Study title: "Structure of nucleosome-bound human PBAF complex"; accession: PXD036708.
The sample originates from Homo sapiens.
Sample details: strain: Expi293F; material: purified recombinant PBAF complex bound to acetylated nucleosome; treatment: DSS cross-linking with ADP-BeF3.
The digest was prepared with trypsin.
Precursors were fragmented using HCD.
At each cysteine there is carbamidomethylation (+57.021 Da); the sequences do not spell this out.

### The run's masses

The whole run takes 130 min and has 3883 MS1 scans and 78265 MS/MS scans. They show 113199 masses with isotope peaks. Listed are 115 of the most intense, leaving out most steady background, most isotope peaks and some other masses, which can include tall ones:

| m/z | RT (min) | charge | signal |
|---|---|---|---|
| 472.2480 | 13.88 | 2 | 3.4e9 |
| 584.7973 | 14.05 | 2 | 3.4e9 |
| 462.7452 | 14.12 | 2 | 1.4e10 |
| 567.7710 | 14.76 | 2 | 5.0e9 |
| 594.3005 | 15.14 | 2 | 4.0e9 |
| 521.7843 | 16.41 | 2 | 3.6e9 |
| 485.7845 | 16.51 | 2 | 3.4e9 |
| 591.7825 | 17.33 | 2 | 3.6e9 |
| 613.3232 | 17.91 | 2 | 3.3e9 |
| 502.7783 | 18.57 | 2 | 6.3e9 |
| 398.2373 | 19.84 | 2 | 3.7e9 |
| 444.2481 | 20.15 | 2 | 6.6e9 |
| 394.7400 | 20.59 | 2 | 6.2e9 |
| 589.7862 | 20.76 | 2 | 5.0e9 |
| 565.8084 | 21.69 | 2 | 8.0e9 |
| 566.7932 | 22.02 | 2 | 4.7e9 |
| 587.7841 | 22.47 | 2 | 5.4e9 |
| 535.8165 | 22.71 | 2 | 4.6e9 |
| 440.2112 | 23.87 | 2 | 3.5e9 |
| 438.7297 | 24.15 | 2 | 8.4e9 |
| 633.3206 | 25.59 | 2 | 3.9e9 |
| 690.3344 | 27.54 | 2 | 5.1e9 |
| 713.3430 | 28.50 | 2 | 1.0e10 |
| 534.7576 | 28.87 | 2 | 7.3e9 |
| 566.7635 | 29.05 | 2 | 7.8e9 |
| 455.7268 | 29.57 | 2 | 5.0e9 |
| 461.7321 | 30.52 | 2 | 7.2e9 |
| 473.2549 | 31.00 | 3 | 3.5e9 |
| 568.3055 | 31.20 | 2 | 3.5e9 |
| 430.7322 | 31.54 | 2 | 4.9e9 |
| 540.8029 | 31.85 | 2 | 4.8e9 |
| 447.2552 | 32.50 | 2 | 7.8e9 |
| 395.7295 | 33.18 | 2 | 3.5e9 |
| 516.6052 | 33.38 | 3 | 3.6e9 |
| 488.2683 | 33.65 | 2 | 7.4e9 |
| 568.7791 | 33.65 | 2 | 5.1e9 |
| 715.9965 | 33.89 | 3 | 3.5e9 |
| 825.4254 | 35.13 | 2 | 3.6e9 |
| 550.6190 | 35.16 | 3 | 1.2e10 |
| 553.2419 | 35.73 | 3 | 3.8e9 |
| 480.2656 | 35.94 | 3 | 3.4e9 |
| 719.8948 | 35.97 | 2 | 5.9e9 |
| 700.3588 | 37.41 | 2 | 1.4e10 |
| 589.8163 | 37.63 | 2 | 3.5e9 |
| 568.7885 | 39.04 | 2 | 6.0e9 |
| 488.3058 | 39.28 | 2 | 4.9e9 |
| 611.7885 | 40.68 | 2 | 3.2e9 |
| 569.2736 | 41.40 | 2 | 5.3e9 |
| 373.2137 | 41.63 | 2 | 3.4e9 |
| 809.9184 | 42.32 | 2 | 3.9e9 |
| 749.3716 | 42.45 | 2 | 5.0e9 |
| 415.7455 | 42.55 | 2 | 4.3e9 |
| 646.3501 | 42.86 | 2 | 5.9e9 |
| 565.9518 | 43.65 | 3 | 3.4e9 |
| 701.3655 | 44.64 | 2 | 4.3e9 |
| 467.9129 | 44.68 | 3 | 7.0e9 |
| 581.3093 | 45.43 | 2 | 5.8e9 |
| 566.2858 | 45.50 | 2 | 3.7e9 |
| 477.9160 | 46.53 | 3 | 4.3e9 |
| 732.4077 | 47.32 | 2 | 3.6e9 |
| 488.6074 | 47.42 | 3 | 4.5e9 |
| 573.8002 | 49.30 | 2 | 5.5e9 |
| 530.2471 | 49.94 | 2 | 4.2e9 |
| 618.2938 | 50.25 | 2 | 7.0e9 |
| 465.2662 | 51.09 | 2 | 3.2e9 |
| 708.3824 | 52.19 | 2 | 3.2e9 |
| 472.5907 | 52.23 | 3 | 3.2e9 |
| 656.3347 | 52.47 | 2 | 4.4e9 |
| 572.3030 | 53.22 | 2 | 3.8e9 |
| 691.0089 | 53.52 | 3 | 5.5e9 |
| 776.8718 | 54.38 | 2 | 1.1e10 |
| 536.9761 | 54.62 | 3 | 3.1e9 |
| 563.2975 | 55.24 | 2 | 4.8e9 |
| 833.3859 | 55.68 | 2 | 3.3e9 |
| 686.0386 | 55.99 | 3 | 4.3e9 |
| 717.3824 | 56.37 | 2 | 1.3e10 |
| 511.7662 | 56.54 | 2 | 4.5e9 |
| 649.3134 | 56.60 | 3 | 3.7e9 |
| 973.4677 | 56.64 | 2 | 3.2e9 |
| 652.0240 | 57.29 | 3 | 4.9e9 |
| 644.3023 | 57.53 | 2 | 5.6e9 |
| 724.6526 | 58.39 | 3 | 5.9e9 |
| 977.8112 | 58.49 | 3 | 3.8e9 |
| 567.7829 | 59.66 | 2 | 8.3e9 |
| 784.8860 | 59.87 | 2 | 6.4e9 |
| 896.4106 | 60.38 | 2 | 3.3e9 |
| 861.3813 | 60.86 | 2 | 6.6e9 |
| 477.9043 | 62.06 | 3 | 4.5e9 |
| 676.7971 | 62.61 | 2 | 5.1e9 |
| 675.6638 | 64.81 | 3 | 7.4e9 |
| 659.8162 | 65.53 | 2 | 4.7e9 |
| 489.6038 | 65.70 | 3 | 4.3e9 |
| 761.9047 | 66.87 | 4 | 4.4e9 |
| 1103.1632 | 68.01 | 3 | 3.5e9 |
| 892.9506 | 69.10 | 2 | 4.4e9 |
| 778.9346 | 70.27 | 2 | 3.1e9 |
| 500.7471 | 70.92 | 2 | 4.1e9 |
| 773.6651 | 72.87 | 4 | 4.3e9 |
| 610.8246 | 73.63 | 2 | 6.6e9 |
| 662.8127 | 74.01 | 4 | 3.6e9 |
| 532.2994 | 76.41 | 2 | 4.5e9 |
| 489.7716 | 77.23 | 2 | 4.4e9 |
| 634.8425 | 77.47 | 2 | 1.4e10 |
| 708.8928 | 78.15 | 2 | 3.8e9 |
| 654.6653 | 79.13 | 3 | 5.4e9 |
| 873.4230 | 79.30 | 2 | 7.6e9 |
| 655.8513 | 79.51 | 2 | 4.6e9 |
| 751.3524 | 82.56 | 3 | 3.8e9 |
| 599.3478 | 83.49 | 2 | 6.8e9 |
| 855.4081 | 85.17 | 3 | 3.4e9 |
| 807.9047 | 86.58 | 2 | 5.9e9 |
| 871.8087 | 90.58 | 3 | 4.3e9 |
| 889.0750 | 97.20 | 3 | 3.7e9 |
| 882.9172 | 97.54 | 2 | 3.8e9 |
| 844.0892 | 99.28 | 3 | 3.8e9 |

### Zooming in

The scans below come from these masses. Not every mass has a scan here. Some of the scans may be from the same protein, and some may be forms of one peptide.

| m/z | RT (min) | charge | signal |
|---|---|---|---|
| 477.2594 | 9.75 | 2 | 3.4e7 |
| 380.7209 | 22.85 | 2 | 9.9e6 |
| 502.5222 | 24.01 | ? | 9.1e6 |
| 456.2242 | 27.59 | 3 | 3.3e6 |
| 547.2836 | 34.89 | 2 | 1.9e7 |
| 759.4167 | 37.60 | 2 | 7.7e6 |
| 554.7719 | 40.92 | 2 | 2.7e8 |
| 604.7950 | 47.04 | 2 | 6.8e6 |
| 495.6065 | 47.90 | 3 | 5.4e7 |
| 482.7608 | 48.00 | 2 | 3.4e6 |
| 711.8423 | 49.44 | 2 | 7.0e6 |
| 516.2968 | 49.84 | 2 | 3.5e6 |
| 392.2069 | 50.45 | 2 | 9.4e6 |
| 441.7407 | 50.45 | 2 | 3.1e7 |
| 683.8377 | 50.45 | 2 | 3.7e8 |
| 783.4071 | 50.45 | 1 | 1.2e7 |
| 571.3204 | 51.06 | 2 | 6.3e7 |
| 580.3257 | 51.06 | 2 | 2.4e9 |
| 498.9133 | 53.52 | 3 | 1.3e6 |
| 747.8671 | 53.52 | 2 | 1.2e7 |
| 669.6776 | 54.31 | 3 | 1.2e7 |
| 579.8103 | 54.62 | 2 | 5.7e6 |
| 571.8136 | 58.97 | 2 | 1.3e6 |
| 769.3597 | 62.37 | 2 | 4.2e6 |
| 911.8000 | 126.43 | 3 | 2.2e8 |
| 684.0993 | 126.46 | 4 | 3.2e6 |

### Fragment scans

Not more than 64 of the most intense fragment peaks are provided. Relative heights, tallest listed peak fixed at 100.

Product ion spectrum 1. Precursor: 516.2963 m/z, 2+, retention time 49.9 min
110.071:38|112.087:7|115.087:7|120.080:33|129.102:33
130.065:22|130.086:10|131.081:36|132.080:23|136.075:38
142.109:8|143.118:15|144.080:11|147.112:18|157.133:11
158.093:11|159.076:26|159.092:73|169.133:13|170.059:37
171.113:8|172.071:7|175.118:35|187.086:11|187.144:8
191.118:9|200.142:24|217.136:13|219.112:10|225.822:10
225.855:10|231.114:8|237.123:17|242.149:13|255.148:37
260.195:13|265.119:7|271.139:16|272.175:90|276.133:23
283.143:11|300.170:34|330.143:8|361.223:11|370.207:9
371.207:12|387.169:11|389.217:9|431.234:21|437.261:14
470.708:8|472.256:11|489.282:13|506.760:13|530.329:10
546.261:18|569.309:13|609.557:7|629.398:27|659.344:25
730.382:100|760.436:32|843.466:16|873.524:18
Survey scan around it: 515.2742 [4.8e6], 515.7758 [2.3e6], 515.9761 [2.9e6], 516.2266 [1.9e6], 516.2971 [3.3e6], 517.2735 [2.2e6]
Candidate sequences: {"SALMVNGVLK": 0.99}
Peak annotations: 147.112 y1 | 260.195 y2 | 530.329 y5 | 629.398 y6 | 760.436 y7 | 873.524 y8 | 437.261 y8^2+ | 159.076 b2 | 129.102 y1-H2O | 130.086 y1-NH3 | 131.081 a2

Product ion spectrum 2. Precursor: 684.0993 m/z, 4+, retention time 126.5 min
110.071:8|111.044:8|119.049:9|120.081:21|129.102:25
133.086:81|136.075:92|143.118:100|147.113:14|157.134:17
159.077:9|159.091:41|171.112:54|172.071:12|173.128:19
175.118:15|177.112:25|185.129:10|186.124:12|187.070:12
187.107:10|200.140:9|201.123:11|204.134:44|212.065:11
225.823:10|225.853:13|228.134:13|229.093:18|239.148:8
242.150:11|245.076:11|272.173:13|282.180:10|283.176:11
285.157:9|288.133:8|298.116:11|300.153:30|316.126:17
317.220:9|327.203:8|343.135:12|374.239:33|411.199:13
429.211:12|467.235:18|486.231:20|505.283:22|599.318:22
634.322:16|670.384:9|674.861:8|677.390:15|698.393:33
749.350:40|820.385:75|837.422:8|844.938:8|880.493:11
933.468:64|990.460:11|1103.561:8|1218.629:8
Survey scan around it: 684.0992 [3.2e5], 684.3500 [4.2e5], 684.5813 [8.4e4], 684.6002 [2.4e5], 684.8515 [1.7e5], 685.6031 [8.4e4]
Candidate sequences: {"GLEWLVSLYNNNLNGILADEMGLGK": 0.99}
Peak annotations: 147.113 y1 | 204.134 y2 | 317.220 y3 | 374.239 y4 | 505.283 y5 | 634.322 y6 | 749.350 y7 | 820.385 y8 | 933.468 y9 | 467.235 y9^2+ | 1103.561 y11 | 171.112 b2 | 300.153 b3 | 486.231 b4 | 599.318 b5 | 698.393 b6 | 129.102 y1-H2O | 186.124 y2-H2O | 187.107 y2-NH3 | 880.493 b8-H2O | 143.118 a2 | 157.134 LA-CO internal | 159.077 AD-CO internal | 172.071 NG internal | 173.128 SL-CO internal | 185.129 LA internal | 187.070 AD internal | 200.140 NL-CO internal | 201.123 SL internal | 228.134 NL internal | 229.093 NN internal | 245.076 DE internal | 285.157 LNG internal | 288.133 EW-CO internal | 298.116 EW-H2O internal | 316.126 EW internal | 343.135 NNN internal | 411.199 LEW-H2O internal | 429.211 LEW internal | 136.075 imm. Y | 159.091 imm. W

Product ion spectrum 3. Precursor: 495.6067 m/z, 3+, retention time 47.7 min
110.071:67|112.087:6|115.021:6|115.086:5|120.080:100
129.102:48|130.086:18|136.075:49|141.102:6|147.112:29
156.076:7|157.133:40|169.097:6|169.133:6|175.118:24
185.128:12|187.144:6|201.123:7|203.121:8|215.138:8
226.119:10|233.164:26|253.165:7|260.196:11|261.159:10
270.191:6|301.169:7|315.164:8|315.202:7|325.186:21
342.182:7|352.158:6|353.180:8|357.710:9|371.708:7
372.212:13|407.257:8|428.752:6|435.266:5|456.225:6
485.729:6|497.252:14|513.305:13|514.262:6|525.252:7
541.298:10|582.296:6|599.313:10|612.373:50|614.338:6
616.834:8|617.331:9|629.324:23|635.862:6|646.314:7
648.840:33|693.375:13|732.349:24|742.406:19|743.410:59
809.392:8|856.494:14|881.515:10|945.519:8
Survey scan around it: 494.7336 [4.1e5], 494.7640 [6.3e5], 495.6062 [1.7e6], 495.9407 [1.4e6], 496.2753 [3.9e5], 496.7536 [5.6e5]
Candidate sequences: {"VDKQSALMVN(-nh3)GVLK": 0.70, "another sequence or form": 0.30}
Peak annotations: 147.112 y1 | 260.196 y2 | 513.305 y5 | 612.373 y6 | 743.410 y7 | 372.212 y7^2+ | 856.494 y8 | 428.752 y8^2+ | 635.862 y12^2+ | 693.375 y13^2+ | 629.324 b6 | 315.164 b6^2+ | 742.406 b7 | 371.708 b7^2+ | 129.102 y1-H2O | 130.086 y1-NH3 | 325.186 b3-H2O | 315.202 a3 | 353.180 VN(-nh3)GV internal

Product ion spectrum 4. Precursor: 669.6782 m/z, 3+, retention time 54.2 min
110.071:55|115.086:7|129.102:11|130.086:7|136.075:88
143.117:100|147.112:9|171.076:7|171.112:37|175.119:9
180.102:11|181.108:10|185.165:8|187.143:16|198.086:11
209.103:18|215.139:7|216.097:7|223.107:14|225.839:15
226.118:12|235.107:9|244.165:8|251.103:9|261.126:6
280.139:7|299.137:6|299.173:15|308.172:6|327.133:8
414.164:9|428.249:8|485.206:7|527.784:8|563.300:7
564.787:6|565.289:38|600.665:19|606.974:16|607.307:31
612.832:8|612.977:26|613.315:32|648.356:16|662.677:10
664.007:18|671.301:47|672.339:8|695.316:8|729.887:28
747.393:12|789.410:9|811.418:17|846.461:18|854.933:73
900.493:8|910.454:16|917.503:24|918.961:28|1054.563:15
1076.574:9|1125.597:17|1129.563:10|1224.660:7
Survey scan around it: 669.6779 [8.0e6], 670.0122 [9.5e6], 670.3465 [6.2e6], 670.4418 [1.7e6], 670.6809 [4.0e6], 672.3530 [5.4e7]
Candidate sequences: {"GLQSYYAVAHAVTERVDK": 0.99}
Peak annotations: 147.112 y1 | 181.108 y3^2+ | 747.393 y6 | 846.461 y7 | 917.503 y8 | 1054.563 y9 | 527.784 y9^2+ | 1125.597 y10 | 563.300 y10^2+ | 1224.660 y11 | 612.832 y11^2+ | 648.356 y12^2+ | 729.887 y13^2+ | 811.418 y14^2+ | 854.933 y15^2+ | 918.961 y16^2+ | 612.977 y16^3+ | 171.112 b2 | 299.173 b3 | 129.102 y1-H2O | 130.086 y1-NH3 | 910.454 y16-NH3^2+ | 672.339 b13-H2O^2+ | 143.117 a2 | 664.007 prec-NH3^3+ | 198.086 QS-H2O internal | 209.103 AH internal | 216.097 QS internal | 223.107 SY-CO internal | 235.107 YA internal | 251.103 SY internal | 280.139 AHA internal | 299.137 YY-CO internal | 308.172 VAH internal | 327.133 YY internal | 414.164 SYY internal | 110.071 imm. H | 136.075 imm. Y | 613.315 y16^3+ isotope

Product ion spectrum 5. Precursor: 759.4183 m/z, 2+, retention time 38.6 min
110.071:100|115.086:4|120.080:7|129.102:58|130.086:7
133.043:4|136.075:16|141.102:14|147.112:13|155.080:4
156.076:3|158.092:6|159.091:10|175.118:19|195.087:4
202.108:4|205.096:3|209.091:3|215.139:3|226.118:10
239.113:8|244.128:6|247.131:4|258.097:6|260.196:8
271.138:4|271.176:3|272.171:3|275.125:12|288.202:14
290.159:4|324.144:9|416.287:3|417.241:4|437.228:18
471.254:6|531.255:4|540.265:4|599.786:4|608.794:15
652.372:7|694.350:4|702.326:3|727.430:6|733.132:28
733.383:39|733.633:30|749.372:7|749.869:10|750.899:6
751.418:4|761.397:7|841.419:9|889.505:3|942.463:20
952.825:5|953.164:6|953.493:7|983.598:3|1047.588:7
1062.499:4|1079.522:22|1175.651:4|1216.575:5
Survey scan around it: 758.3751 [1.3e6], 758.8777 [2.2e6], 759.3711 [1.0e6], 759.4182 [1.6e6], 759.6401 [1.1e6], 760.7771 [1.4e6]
Candidate sequences: {"VDKQSALM(ox)VNGVLK": 0.90}
Peak annotations: 147.112 y1 | 260.196 y2 | 416.287 y4 | 889.505 y8 | 1047.588 y10 | 1175.651 y11 | 652.372 y12^2+ | 471.254 b4 | 129.102 y1-H2O | 130.086 y1-NH3 | 750.899 prec-NH3^2+

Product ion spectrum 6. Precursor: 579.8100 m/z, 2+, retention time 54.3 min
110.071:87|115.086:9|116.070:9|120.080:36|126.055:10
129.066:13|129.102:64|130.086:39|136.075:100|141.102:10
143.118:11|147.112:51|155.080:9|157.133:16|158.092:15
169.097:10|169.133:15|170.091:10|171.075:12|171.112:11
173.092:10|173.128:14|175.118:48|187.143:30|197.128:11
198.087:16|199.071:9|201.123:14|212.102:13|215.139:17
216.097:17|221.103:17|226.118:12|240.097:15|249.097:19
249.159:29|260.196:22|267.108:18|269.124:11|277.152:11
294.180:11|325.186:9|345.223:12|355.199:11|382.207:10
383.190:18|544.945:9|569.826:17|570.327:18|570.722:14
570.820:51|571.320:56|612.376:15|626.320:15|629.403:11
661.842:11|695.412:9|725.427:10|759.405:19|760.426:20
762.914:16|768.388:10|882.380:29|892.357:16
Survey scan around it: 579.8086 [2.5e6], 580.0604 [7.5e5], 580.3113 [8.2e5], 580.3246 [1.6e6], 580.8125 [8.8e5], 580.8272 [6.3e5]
Compared with scan 1, the neutral mass is about 127.03 Da heavier. The peaks in common include scan 1's y1, y2 and y6.
Candidate sequences: {"(pyro)-QSALM(ox)VNGVLK": 0.98}
Peak annotations: 147.112 y1 | 260.196 y2 | 629.403 y6 | 199.071 b2 | 383.190 b4 | 129.102 y1-H2O | 130.086 y1-NH3 | 612.376 y6-NH3 | 759.405 y7-NH3 | 171.075 a2 | 355.199 a4

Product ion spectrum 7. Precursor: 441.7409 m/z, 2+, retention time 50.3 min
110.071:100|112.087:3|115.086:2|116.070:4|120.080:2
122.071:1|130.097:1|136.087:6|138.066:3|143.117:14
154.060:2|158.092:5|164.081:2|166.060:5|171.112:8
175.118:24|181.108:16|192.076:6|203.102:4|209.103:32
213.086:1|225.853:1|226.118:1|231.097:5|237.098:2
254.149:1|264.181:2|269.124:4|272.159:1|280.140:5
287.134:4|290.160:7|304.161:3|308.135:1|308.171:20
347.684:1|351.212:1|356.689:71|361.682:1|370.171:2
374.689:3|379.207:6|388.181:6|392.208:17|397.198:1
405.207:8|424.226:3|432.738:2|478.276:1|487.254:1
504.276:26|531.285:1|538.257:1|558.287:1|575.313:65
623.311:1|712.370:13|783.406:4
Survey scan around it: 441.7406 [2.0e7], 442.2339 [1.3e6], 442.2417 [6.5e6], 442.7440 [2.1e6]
Candidate sequences: {"VAHAVTER": 0.99}
Peak annotations: 175.118 y1 | 304.161 y2 | 405.207 y3 | 504.276 y4 | 575.313 y5 | 712.370 y6 | 356.689 y6^2+ | 783.406 y7 | 392.208 y7^2+ | 171.112 b2 | 308.171 b3 | 379.207 b4 | 478.276 b5 | 158.092 y1-NH3 | 287.134 y2-NH3 | 388.181 y3-NH3 | 487.254 y4-NH3 | 558.287 y5-NH3 | 347.684 y6-H2O^2+ | 143.117 a2 | 351.212 a4 | 432.738 prec-H2O^2+ | 181.108 AH-CO internal | 203.102 TE-CO internal | 209.103 AH internal | 213.086 TE-H2O internal | 231.097 TE internal | 254.149 AVT-H2O internal | 272.159 AVT internal | 280.140 AHA internal | 110.071 imm. H | 112.087 imm. R-NH3

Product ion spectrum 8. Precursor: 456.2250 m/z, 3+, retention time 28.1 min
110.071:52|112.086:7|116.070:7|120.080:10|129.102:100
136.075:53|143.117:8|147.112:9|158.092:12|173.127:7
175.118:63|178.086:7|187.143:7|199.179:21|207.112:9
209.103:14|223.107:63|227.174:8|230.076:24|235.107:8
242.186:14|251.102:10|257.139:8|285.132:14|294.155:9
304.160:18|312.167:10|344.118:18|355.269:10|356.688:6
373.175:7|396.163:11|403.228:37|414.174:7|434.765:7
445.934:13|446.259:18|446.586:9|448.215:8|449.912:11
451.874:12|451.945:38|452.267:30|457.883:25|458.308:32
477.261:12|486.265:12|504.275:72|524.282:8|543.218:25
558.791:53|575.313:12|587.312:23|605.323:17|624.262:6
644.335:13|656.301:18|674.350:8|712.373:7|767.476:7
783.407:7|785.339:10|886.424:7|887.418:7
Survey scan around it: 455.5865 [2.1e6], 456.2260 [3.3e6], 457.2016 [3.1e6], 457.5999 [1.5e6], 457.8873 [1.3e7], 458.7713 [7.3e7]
Relative to scan 7, the neutral mass is about 484.19 Da heavier. Shared peaks include that scan's y1, y2, y4, y5, y6, y6^2+ and y7.
Candidate sequences: {"SYYAVAHAVTER": 0.90}
Peak annotations: 175.118 y1 | 304.160 y2 | 504.275 y4 | 575.313 y5 | 712.373 y6 | 356.688 y6^2+ | 783.407 y7 | 477.261 y9^2+ | 558.791 y10^2+ | 251.102 b2 | 158.092 y1-NH3 | 486.265 y4-H2O | 223.107 a2 | 110.071 imm. H | 112.086 imm. R-NH3 | 136.075 imm. Y

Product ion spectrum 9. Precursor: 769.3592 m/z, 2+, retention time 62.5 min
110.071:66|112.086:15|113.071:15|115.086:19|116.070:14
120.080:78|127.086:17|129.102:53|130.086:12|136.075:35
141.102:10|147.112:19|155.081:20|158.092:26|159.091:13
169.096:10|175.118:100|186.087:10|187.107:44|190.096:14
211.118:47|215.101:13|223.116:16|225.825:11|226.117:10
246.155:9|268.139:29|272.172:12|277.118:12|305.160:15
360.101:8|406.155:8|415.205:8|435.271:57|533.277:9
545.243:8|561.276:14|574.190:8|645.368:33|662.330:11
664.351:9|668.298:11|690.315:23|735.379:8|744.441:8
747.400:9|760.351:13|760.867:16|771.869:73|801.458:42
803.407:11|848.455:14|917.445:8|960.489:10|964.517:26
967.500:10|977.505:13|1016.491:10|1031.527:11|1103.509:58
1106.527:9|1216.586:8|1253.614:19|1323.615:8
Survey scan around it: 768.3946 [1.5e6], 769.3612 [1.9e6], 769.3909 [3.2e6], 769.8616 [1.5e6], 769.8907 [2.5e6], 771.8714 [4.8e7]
Candidate sequences: {"DVDDEYGVSQALAR": 0.99}
Peak annotations: 175.118 y1 | 246.155 y2 | 645.368 y6 | 744.441 y7 | 801.458 y8 | 964.517 y9 | 1323.615 y12 | 215.101 b2 | 574.190 b5 | 158.092 y1-NH3 | 187.107 a2 | 760.351 prec-H2O^2+ | 360.101 DDE internal | 112.086 imm. R-NH3 | 136.075 imm. Y

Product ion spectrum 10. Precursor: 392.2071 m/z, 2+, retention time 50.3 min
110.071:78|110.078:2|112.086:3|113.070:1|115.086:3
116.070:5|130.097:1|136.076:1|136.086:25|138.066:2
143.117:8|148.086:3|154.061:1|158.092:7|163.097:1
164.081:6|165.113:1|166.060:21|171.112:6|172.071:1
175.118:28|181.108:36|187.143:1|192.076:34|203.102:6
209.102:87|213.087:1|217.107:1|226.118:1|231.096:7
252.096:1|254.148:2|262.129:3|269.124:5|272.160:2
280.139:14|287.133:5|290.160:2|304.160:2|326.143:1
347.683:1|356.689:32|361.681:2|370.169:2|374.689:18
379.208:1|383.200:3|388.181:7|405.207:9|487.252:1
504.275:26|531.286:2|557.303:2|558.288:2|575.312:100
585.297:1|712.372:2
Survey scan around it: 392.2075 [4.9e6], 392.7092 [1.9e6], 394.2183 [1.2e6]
Against scan 7, this peptide measures about 99.07 Da lighter. The two peak together, so the shorter may have broken off the longer in the ion source. The peaks in common include that scan's y1, y2, y3, y4, y5, y6 and y6^2+. Shifted by that mass: that scan's b3 to 209.102 (b2 here), b4 to 280.139 (b3 here), b5 to 379.208 (b4 here).
Candidate sequences: {"AHAVTER": 0.99}
Peak annotations: 175.118 y1 | 304.160 y2 | 405.207 y3 | 504.275 y4 | 575.312 y5 | 712.372 y6 | 356.689 y6^2+ | 209.102 b2 | 280.139 b3 | 379.208 b4 | 158.092 y1-NH3 | 287.133 y2-NH3 | 388.181 y3-NH3 | 487.252 y4-NH3 | 557.303 y5-H2O | 558.288 y5-NH3 | 347.683 y6-H2O^2+ | 262.129 b3-H2O | 181.108 a2 | 383.200 prec-H2O^2+ | 143.117 AV-CO internal | 171.112 AV internal | 203.102 TE-CO internal | 213.087 TE-H2O internal | 231.096 TE internal | 254.148 AVT-H2O internal | 272.160 AVT internal | 110.071 imm. H | 112.086 imm. R-NH3

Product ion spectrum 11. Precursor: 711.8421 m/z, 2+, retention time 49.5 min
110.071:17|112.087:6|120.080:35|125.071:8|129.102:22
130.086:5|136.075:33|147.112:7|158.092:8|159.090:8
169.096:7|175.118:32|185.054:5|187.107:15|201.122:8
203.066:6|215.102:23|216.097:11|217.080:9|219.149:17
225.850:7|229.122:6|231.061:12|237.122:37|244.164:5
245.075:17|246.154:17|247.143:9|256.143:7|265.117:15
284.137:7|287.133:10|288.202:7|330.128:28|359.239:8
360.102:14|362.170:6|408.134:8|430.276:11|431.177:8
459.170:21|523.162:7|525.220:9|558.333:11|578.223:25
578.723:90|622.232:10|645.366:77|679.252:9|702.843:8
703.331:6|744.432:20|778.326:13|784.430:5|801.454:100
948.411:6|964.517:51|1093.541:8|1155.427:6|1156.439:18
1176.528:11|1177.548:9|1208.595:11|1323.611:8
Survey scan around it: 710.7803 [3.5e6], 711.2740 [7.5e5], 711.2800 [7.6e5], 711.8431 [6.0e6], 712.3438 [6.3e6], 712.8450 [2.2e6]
Relative to scan 9, the neutral mass is about 115.03 Da lighter. Shared peaks include scan 9's y1, y2, y6, y7, y8, y9 and y12.
Candidate sequences: {"VDDEYGVSQALAR": 0.99}
Peak annotations: 175.118 y1 | 246.154 y2 | 359.239 y3 | 430.276 y4 | 558.333 y5 | 645.366 y6 | 744.432 y7 | 801.454 y8 | 964.517 y9 | 1208.595 y11 | 1323.611 y12 | 215.102 b2 | 330.128 b3 | 459.170 b4 | 622.232 b5 | 679.252 b6 | 778.326 b7 | 158.092 y1-NH3 | 784.430 y8-NH3 | 187.107 a2 | 431.177 a4 | 702.843 prec-H2O^2+ | 703.331 prec-NH3^2+ | 203.066 DD-CO internal | 216.097 SQ internal | 217.080 DE-CO internal | 231.061 DD internal | 245.075 DE internal | 287.133 SQA internal | 360.102 DDE internal | 523.162 DDEY internal | 112.087 imm. R-NH3 | 136.075 imm. Y

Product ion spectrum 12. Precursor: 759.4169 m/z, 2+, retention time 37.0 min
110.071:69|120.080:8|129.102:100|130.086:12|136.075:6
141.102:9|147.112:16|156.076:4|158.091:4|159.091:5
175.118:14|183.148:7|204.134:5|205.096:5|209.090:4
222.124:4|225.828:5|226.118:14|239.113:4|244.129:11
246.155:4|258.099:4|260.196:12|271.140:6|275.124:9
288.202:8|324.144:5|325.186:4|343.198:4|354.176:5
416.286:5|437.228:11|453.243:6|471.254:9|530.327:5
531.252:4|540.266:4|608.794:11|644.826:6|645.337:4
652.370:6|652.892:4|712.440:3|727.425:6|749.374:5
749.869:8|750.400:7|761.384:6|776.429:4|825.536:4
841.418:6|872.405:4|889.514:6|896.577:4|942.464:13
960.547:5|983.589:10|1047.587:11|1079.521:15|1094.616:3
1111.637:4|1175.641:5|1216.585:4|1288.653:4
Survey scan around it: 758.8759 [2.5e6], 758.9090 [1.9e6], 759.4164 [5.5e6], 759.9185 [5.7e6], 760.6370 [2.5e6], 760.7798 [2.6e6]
The same precursor as scan 5, but 2 min earlier. Shared peaks include that scan's b4, y1, y2, y4, y8, y10, y11 and y12^2+.
Candidate sequences: {"VDKQSALM(ox)VNGVLK": 0.99}
Peak annotations: 147.112 y1 | 260.196 y2 | 416.286 y4 | 530.327 y5 | 776.429 y7 | 889.514 y8 | 960.547 y9 | 1047.587 y10 | 1175.641 y11 | 652.370 y12^2+ | 343.198 b3 | 471.254 b4 | 129.102 y1-H2O | 130.086 y1-NH3 | 983.589 y10-CH4SO | 1111.637 y11-CH4SO | 325.186 b3-H2O | 453.243 b4-H2O

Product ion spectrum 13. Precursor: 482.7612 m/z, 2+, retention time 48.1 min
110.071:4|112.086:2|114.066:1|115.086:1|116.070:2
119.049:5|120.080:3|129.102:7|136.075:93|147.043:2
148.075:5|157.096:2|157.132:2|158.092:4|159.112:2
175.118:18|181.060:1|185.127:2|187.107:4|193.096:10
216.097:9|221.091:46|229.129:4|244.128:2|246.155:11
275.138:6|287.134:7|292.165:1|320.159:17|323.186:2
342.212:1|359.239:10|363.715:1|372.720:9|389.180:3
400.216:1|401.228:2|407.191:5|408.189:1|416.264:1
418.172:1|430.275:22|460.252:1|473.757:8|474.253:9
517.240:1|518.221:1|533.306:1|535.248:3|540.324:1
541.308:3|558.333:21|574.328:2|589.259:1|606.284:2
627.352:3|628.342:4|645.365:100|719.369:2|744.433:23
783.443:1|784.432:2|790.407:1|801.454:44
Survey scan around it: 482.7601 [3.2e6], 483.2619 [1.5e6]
Against scan 11, this peptide measures about 458.16 Da lighter. Recurring here: that scan's y1, y2, y3, y4, y5, y6, y7 and y8. Moved by the same mass: scan 11's b6 to 221.091 (b2 here), b7 to 320.159 (b3 here).
Candidate sequences: {"YGVSQALAR": 0.99}
Peak annotations: 175.118 y1 | 246.155 y2 | 359.239 y3 | 430.275 y4 | 558.333 y5 | 645.365 y6 | 323.186 y6^2+ | 744.433 y7 | 372.720 y7^2+ | 801.454 y8 | 401.228 y8^2+ | 221.091 b2 | 320.159 b3 | 407.191 b4 | 535.248 b5 | 606.284 b6 | 719.369 b7 | 790.407 b8 | 158.092 y1-NH3 | 229.129 y2-NH3 | 342.212 y3-NH3 | 541.308 y5-NH3 | 627.352 y6-H2O | 628.342 y6-NH3 | 363.715 y7-H2O^2+ | 783.443 y8-H2O | 784.432 y8-NH3 | 389.180 b4-H2O | 517.240 b5-H2O | 518.221 b5-NH3 | 589.259 b6-NH3 | 193.096 a2 | 292.165 a3 | 473.757 prec-H2O^2+ | 474.253 prec-NH3^2+ | 129.102 GV-CO internal | 157.096 GV internal | 157.132 AL-CO internal | 159.112 VS-CO internal | 185.127 AL internal | 187.107 VS internal | 216.097 SQ internal | 244.128 GVS internal | 287.134 SQA internal | 400.216 SQAL internal | 112.086 imm. R-NH3 | 136.075 imm. Y

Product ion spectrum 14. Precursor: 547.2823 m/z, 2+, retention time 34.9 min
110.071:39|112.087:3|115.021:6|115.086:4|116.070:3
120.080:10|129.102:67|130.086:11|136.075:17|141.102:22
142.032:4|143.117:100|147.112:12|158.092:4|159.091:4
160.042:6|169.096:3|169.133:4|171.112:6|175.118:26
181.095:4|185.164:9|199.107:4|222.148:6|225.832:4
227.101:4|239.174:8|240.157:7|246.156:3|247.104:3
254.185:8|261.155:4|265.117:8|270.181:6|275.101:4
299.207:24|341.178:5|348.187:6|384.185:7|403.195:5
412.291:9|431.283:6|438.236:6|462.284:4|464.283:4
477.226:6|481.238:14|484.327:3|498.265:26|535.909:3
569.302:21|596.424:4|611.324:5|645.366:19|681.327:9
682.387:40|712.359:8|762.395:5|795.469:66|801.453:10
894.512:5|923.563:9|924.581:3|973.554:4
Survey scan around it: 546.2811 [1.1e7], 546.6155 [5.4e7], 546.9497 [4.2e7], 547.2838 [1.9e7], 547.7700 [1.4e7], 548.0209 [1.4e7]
Compared with scan 13, this peptide measures about 129.04 Da heavier. The peaks in common include scan 13's y1, y2, y6 and y8.
Candidate sequences: {"EYGVSQALAR": 0.55, "another sequence or form": 0.45}
Peak annotations: 175.118 y1 | 246.156 y2 | 645.366 y6 | 801.453 y8 | 158.092 y1-NH3 | 275.101 b2-H2O | 265.117 a2 | 112.087 imm. R-NH3 | 136.075 imm. Y

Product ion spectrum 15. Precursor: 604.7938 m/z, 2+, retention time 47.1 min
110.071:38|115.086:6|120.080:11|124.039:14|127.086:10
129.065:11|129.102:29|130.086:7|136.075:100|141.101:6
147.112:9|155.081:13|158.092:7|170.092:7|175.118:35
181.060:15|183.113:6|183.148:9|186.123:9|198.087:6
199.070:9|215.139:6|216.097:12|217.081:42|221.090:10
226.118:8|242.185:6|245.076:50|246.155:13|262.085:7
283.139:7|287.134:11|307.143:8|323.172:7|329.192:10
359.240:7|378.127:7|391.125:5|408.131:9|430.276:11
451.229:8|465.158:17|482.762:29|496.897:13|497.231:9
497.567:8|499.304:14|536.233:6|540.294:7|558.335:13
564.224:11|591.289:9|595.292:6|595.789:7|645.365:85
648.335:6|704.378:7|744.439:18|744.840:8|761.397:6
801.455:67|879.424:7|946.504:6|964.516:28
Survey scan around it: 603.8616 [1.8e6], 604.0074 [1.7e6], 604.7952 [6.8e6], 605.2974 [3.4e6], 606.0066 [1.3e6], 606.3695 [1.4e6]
Relative to scan 11, this peptide measures about 214.10 Da lighter. The peaks in common include that scan's y2, y3, y4, y5, y6, y7, y8 and y9. Moved by the same mass: scan 11's b4 to 245.076 (b2 here), b6 to 465.158 (b4 here), b7 to 564.224 (b5 here).
Candidate sequences: {"DEYGVSQALAR": 0.99}
Peak annotations: 175.118 y1 | 246.155 y2 | 359.240 y3 | 430.276 y4 | 558.335 y5 | 645.365 y6 | 744.439 y7 | 801.455 y8 | 964.516 y9 | 482.762 y9^2+ | 245.076 b2 | 465.158 b4 | 564.224 b5 | 158.092 y1-NH3 | 946.504 y9-H2O | 217.081 a2 | 536.233 a5 | 595.789 prec-H2O^2+ | 198.087 SQ-H2O internal | 216.097 SQ internal | 221.090 YG internal | 287.134 SQA internal | 136.075 imm. Y

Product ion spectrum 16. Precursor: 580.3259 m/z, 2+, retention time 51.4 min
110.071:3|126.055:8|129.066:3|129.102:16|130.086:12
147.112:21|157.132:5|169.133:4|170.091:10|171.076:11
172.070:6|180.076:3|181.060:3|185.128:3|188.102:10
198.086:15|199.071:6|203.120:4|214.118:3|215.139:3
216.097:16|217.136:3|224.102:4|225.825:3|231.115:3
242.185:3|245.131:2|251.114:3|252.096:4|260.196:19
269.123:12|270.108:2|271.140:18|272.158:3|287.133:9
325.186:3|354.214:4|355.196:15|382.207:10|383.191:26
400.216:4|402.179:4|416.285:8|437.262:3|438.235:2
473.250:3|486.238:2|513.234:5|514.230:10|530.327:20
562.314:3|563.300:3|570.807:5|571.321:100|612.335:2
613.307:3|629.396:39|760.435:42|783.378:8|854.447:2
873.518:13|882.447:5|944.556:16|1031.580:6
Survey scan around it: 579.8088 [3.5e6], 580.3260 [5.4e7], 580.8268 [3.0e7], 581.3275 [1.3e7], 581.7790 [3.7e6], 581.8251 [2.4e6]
Relative to scan 1, the neutral mass is about 128.06 Da heavier. Recurring here: that scan's y1, y2, y5, y6, y7, y8 and y8^2+. Moved by the same mass: scan 1's b2 to 287.133 (b3 here).
Candidate sequences: {"QSALMVNGVLK": 0.99}
Peak annotations: 147.112 y1 | 260.196 y2 | 416.285 y4 | 530.327 y5 | 629.396 y6 | 760.435 y7 | 873.518 y8 | 437.262 y8^2+ | 944.556 y9 | 1031.580 y10 | 216.097 b2 | 287.133 b3 | 400.216 b4 | 129.102 y1-H2O | 130.086 y1-NH3 | 242.185 y2-H2O | 198.086 b2-H2O | 199.071 b2-NH3 | 269.123 b3-H2O | 270.108 b3-NH3 | 382.207 b4-H2O | 383.191 b4-NH3 | 514.230 b5-NH3 | 783.378 b8-H2O | 882.447 b9-H2O | 188.102 a2 | 571.321 prec-H2O^2+ | 157.132 AL-CO internal | 172.070 NG internal | 185.128 AL internal | 203.120 MV-CO internal | 214.118 VN internal | 217.136 LM-CO internal | 231.115 MV internal | 245.131 LM internal | 271.140 VNG internal | 272.158 SAL internal | 402.179 MVNG internal

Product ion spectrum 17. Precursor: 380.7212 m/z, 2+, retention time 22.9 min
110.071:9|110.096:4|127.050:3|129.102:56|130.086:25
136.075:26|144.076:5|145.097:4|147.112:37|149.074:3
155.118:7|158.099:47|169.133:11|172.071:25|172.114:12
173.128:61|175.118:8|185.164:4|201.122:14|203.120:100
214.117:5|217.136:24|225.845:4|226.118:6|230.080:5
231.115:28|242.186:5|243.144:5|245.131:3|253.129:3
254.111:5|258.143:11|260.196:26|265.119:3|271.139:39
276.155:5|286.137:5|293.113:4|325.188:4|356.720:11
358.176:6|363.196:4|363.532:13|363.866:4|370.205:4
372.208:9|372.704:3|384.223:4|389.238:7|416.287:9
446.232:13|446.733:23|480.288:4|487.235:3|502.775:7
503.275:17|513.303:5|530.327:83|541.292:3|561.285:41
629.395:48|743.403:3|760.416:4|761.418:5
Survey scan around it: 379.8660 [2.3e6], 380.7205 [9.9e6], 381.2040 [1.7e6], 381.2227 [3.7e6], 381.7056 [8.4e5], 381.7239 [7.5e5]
Relative to scan 1, this peptide measures about 271.15 Da lighter. Shared peaks include that scan's y1, y2, y5 and y6.
Candidate sequences: {"MVNGVLK": 0.98}
Peak annotations: 147.112 y1 | 260.196 y2 | 416.287 y4 | 530.327 y5 | 629.395 y6 | 231.115 b2 | 129.102 y1-H2O | 130.086 y1-NH3 | 242.186 y2-H2O | 513.303 y5-NH3 | 203.120 a2 | 372.208 prec-NH3^2+ | 271.139 VNG internal | 370.205 VNGV internal | 384.223 NGVL internal

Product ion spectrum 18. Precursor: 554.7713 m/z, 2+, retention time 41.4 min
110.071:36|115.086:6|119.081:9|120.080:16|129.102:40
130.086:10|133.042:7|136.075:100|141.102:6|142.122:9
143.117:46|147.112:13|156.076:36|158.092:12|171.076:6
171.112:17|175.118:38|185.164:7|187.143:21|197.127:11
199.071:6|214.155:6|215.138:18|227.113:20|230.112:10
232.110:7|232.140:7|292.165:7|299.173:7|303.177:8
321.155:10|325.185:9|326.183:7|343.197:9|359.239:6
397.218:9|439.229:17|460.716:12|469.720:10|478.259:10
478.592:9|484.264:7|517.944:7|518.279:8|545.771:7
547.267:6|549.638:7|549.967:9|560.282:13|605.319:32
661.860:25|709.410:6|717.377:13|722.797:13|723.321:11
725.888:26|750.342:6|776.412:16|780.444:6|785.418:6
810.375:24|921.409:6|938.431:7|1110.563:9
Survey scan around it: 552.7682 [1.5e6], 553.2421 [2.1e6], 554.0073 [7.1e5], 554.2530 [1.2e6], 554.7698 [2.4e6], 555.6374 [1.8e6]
Relative to scan 4, this peptide measures about 898.48 Da lighter. Recurring here: scan 4's b2 and b3. Moved by the same mass, divided by the ion's charge: scan 4's y9 to 156.076 (y1 here), y10 to 227.113 (y2 here), y11 to 326.183 (y3 here), y16^2+ to 469.720 (y8^2+ here).
Candidate sequences: {"GLQSYYAVAH": 0.99}
Peak annotations: 156.076 y1 | 227.113 y2 | 326.183 y3 | 397.218 y4 | 560.282 y5 | 810.375 y7 | 938.431 y8 | 469.720 y8^2+ | 171.112 b2 | 299.173 b3 | 921.409 y8-NH3 | 460.716 y8-H2O^2+ | 143.117 a2 | 545.771 prec-H2O^2+ | 110.071 imm. H | 136.075 imm. Y

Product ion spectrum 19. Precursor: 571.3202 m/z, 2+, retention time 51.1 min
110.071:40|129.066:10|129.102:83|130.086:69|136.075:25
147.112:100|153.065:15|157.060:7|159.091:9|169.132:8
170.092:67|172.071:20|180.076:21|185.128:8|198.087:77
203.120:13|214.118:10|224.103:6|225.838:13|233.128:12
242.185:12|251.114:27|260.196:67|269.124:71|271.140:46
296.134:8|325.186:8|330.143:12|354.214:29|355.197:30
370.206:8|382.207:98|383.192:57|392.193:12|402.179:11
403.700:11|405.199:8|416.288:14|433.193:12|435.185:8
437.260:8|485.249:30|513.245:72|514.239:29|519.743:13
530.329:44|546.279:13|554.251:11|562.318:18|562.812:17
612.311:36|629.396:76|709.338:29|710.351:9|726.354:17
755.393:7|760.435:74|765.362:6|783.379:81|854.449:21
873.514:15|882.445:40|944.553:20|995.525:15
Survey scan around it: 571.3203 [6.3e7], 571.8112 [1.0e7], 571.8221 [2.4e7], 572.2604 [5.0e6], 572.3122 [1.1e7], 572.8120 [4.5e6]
Against scan 16, the neutral mass is about 18.01 Da lighter. Shared peaks include that scan's y2, y4, y5, y6, y7, y8, y8^2+ and y9. Moved by the same mass: scan 16's b2 to 198.087, b3 to 269.124, b4 to 382.207.
Candidate sequences: {"QS(-h2o)ALMVNGVLK": 0.90}
Peak annotations: 147.112 y1 | 260.196 y2 | 416.288 y4 | 530.329 y5 | 629.396 y6 | 760.435 y7 | 873.514 y8 | 437.260 y8^2+ | 944.553 y9 | 198.087 b2 | 269.124 b3 | 382.207 b4 | 513.245 b5 | 612.311 b6 | 726.354 b7 | 783.379 b8 | 882.445 b9 | 995.525 b10 | 129.102 y1-H2O | 130.086 y1-NH3 | 242.185 y2-H2O | 180.076 b2-H2O | 251.114 b3-H2O | 709.338 b7-NH3 | 765.362 b8-H2O | 170.092 a2 | 354.214 a4 | 485.249 a5 | 854.449 a9 | 562.318 prec-H2O^2+ | 562.812 prec-NH3^2+ | 172.071 NG internal | 185.128 AL internal | 214.118 VN internal | 271.140 VNG internal | 370.206 VNGV internal | 402.179 MVNG internal

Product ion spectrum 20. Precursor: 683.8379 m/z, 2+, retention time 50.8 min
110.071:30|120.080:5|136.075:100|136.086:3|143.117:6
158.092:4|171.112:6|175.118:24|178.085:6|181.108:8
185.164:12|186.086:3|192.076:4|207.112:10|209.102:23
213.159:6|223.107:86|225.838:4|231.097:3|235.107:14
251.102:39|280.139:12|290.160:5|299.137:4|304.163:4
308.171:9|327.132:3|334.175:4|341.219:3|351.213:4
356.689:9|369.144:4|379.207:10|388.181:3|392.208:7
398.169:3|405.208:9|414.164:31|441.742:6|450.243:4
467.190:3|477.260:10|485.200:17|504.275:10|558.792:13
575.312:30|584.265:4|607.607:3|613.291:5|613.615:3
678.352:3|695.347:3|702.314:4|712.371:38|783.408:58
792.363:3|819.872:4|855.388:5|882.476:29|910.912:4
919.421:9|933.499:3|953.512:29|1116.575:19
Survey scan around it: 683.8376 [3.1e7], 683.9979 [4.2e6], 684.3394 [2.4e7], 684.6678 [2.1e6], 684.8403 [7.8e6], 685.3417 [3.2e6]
The same neutral mass as scan 8, at another charge, but 23 min later. Recurring here: that scan's y2, y4, y5, y6, y6^2+, y7, y9^2+ and y10^2+.
Candidate sequences: {"SYYAVAHAVTER": 0.99}
Peak annotations: 175.118 y1 | 304.163 y2 | 405.208 y3 | 504.275 y4 | 575.312 y5 | 712.371 y6 | 356.689 y6^2+ | 783.408 y7 | 392.208 y7^2+ | 882.476 y8 | 441.742 y8^2+ | 953.512 y9 | 477.260 y9^2+ | 1116.575 y10 | 558.792 y10^2+ | 251.102 b2 | 414.164 b3 | 485.200 b4 | 584.265 b5 | 792.363 b7 | 158.092 y1-NH3 | 388.181 y3-NH3 | 695.347 y6-NH3 | 467.190 b4-H2O | 223.107 a2 | 143.117 AV-CO internal | 171.112 AV internal | 181.108 AH-CO internal | 207.112 YA-CO internal | 209.102 AH internal | 231.097 TE internal | 235.107 YA internal | 280.139 AHA internal | 299.137 YY-CO internal | 308.171 VAH internal | 327.132 YY internal | 334.175 YAV internal | 379.207 AVAH internal | 398.169 YYA internal | 110.071 imm. H | 136.075 imm. Y

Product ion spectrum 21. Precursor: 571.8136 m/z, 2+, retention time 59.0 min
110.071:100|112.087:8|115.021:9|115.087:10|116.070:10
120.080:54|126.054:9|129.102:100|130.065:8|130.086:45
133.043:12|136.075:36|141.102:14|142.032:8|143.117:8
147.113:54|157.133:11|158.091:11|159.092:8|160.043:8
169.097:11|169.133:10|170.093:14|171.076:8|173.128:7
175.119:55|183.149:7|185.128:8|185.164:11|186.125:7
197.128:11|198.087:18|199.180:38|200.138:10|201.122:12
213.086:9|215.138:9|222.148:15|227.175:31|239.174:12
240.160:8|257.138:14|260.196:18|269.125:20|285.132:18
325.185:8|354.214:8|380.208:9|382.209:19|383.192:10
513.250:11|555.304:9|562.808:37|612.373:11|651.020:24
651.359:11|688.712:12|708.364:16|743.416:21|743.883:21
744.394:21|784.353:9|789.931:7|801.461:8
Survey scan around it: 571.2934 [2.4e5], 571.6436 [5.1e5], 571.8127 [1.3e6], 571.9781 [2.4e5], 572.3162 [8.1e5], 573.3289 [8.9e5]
Compared with scan 16, this peptide measures about 17.02 Da lighter. Recurring here: scan 16's y1 and y2. Moved by the same mass: scan 16's y6 to 612.373, y7 to 743.416.
Candidate sequences: {"QSALMVN(-nh3)GVLK": 0.70, "another sequence or form": 0.30}
Peak annotations: 147.113 y1 | 260.196 y2 | 612.373 y6 | 743.416 y7 | 784.353 b8 | 129.102 y1-H2O | 130.086 y1-NH3 | 198.087 b2-H2O | 269.125 b3-H2O | 382.209 b4-H2O | 383.192 b4-NH3 | 513.250 b5-H2O | 562.808 prec-H2O^2+

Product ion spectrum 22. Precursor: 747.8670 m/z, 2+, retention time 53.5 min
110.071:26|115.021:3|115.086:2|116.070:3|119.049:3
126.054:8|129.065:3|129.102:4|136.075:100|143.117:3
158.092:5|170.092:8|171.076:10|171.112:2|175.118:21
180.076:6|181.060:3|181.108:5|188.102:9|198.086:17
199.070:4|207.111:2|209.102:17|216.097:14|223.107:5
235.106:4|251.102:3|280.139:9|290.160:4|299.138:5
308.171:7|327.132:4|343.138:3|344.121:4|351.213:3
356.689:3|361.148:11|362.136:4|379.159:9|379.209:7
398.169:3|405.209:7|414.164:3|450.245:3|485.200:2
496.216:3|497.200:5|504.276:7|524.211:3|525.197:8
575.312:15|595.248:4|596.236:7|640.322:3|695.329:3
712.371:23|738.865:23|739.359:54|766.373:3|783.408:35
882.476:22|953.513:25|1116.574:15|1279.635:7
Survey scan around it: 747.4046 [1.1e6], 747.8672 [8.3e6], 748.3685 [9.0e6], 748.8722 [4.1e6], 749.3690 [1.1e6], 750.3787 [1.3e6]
Relative to scan 20, this peptide measures about 128.06 Da heavier. Shared peaks include that scan's y4, y5, y6, y6^2+, y7, y8, y9 and y10. Shifted by that mass: that scan's b2 to 379.159 (b3 here).
Candidate sequences: {"QSYYAVAHAVTER": 0.99}
Peak annotations: 175.118 y1 | 405.209 y3 | 504.276 y4 | 575.312 y5 | 712.371 y6 | 356.689 y6^2+ | 783.408 y7 | 882.476 y8 | 953.513 y9 | 1116.574 y10 | 1279.635 y11 | 640.322 y11^2+ | 216.097 b2 | 379.159 b3 | 158.092 y1-NH3 | 198.086 b2-H2O | 199.070 b2-NH3 | 361.148 b3-H2O | 362.136 b3-NH3 | 524.211 b4-H2O | 525.197 b4-NH3 | 595.248 b5-H2O | 596.236 b5-NH3 | 188.102 a2 | 738.865 prec-H2O^2+ | 739.359 prec-NH3^2+ | 143.117 AV-CO internal | 171.112 AV internal | 181.108 AH-CO internal | 207.111 YA-CO internal | 209.102 AH internal | 223.107 SY-CO internal | 235.106 YA internal | 251.102 SY internal | 280.139 AHA internal | 299.138 YY-CO internal | 308.171 VAH internal | 327.132 YY internal | 379.209 AVAH internal | 398.169 YYA internal | 414.164 SYY internal | 485.200 SYYA internal | 110.071 imm. H | 136.075 imm. Y

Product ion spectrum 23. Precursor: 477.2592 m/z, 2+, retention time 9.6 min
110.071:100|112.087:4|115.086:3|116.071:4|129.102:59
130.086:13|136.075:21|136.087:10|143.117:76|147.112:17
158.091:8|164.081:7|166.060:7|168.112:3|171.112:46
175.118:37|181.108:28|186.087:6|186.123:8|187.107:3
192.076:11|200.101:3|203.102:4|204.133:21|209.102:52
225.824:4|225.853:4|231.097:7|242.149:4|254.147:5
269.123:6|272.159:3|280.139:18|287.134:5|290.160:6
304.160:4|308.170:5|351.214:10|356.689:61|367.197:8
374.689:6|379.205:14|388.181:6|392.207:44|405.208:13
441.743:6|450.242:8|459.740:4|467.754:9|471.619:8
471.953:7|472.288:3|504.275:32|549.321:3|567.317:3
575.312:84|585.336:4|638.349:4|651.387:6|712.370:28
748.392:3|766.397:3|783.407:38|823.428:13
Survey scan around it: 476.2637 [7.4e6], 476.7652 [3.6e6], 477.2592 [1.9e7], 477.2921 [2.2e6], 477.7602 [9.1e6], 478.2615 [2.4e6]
Against scan 7, this peptide measures about 71.04 Da heavier. The peaks in common include that scan's y2, y3, y4, y5, y6, y6^2+, y7 and y7^2+. Shifted by that mass: that scan's b2 to 242.149 (b3 here), b3 to 379.205 (b4 here), b4 to 450.242 (b5 here).
Candidate sequences: {"AVAHAVTER": 0.99}
Peak annotations: 175.118 y1 | 304.160 y2 | 405.208 y3 | 504.275 y4 | 575.312 y5 | 712.370 y6 | 356.689 y6^2+ | 783.407 y7 | 392.207 y7^2+ | 441.743 y8^2+ | 171.112 b2 | 242.149 b3 | 379.205 b4 | 450.242 b5 | 158.091 y1-NH3 | 287.134 y2-NH3 | 388.181 y3-NH3 | 143.117 a2 | 351.214 a4 | 181.108 AH-CO internal | 203.102 TE-CO internal | 209.102 AH internal | 231.097 TE internal | 254.147 AVT-H2O internal | 272.159 AVT internal | 280.139 AHA internal | 308.170 VAH internal | 110.071 imm. H | 112.087 imm. R-NH3

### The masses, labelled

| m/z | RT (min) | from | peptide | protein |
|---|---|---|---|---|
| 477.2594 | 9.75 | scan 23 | AVAHAVTER | SMARCA4 |
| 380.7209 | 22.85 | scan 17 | MVNGVLK | SMARCA4 |
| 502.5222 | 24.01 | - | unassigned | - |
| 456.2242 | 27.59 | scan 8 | SYYAVAHAVTER | SMARCA4 |
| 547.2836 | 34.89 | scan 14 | EYGVSQALAR (uncertain) | SMARCA4, if the peptide is right |
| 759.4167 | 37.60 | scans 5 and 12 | VDKQSALM(ox)VNGVLK | SMARCA4 |
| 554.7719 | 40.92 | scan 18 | GLQSYYAVAH | SMARCA4 |
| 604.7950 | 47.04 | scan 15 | DEYGVSQALAR | SMARCA4 |
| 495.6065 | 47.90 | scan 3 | VDKQSALMVN(-nh3)GVLK (uncertain) | SMARCA4, if the peptide is right |
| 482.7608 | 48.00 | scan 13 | YGVSQALAR | SMARCA4 |
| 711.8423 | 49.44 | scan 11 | VDDEYGVSQALAR | SMARCA4 |
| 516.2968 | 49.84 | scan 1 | SALMVNGVLK | SMARCA4 |
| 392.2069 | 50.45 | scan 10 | AHAVTER | SMARCA4 |
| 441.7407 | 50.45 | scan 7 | VAHAVTER | SMARCA4 |
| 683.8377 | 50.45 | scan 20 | SYYAVAHAVTER | SMARCA4 |
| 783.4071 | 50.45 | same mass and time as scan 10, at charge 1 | AHAVTER | SMARCA4 |
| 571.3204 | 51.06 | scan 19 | QS(-h2o)ALMVNGVLK | SMARCA4 |
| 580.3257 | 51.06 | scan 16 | QSALMVNGVLK | SMARCA4 |
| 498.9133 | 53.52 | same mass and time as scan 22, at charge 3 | QSYYAVAHAVTER | SMARCA4 |
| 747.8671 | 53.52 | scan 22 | QSYYAVAHAVTER | SMARCA4 |
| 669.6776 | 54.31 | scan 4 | GLQSYYAVAHAVTERVDK | SMARCA4 |
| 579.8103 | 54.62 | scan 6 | (pyro)-QSALM(ox)VNGVLK | SMARCA4 |
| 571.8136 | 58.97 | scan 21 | QSALMVN(-nh3)GVLK (uncertain) | SMARCA4, if the peptide is right |
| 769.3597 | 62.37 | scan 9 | DVDDEYGVSQALAR | SMARCA4 |
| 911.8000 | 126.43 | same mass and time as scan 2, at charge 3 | GLEWLVSLYNNNLNGILADEMGLGK | SMARCA4 |
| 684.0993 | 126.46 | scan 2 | GLEWLVSLYNNNLNGILADEMGLGK | SMARCA4 |

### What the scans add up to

- Scans 1, 2, 4, 5, 6, 7, 8, 9, 10, 11, 12, 13, 15, 16, 17, 18, 19, 20, 22 and 23: 16 peptides of SWI/SNF-related matrix-associated actin-dependent regulator of chromatin subfamily A member 4 (SMARCA4, P51532). These scans cover residues 713-755 and 761-785 of its 1647 residues. Scans 3, 14 and 21 may belong here too.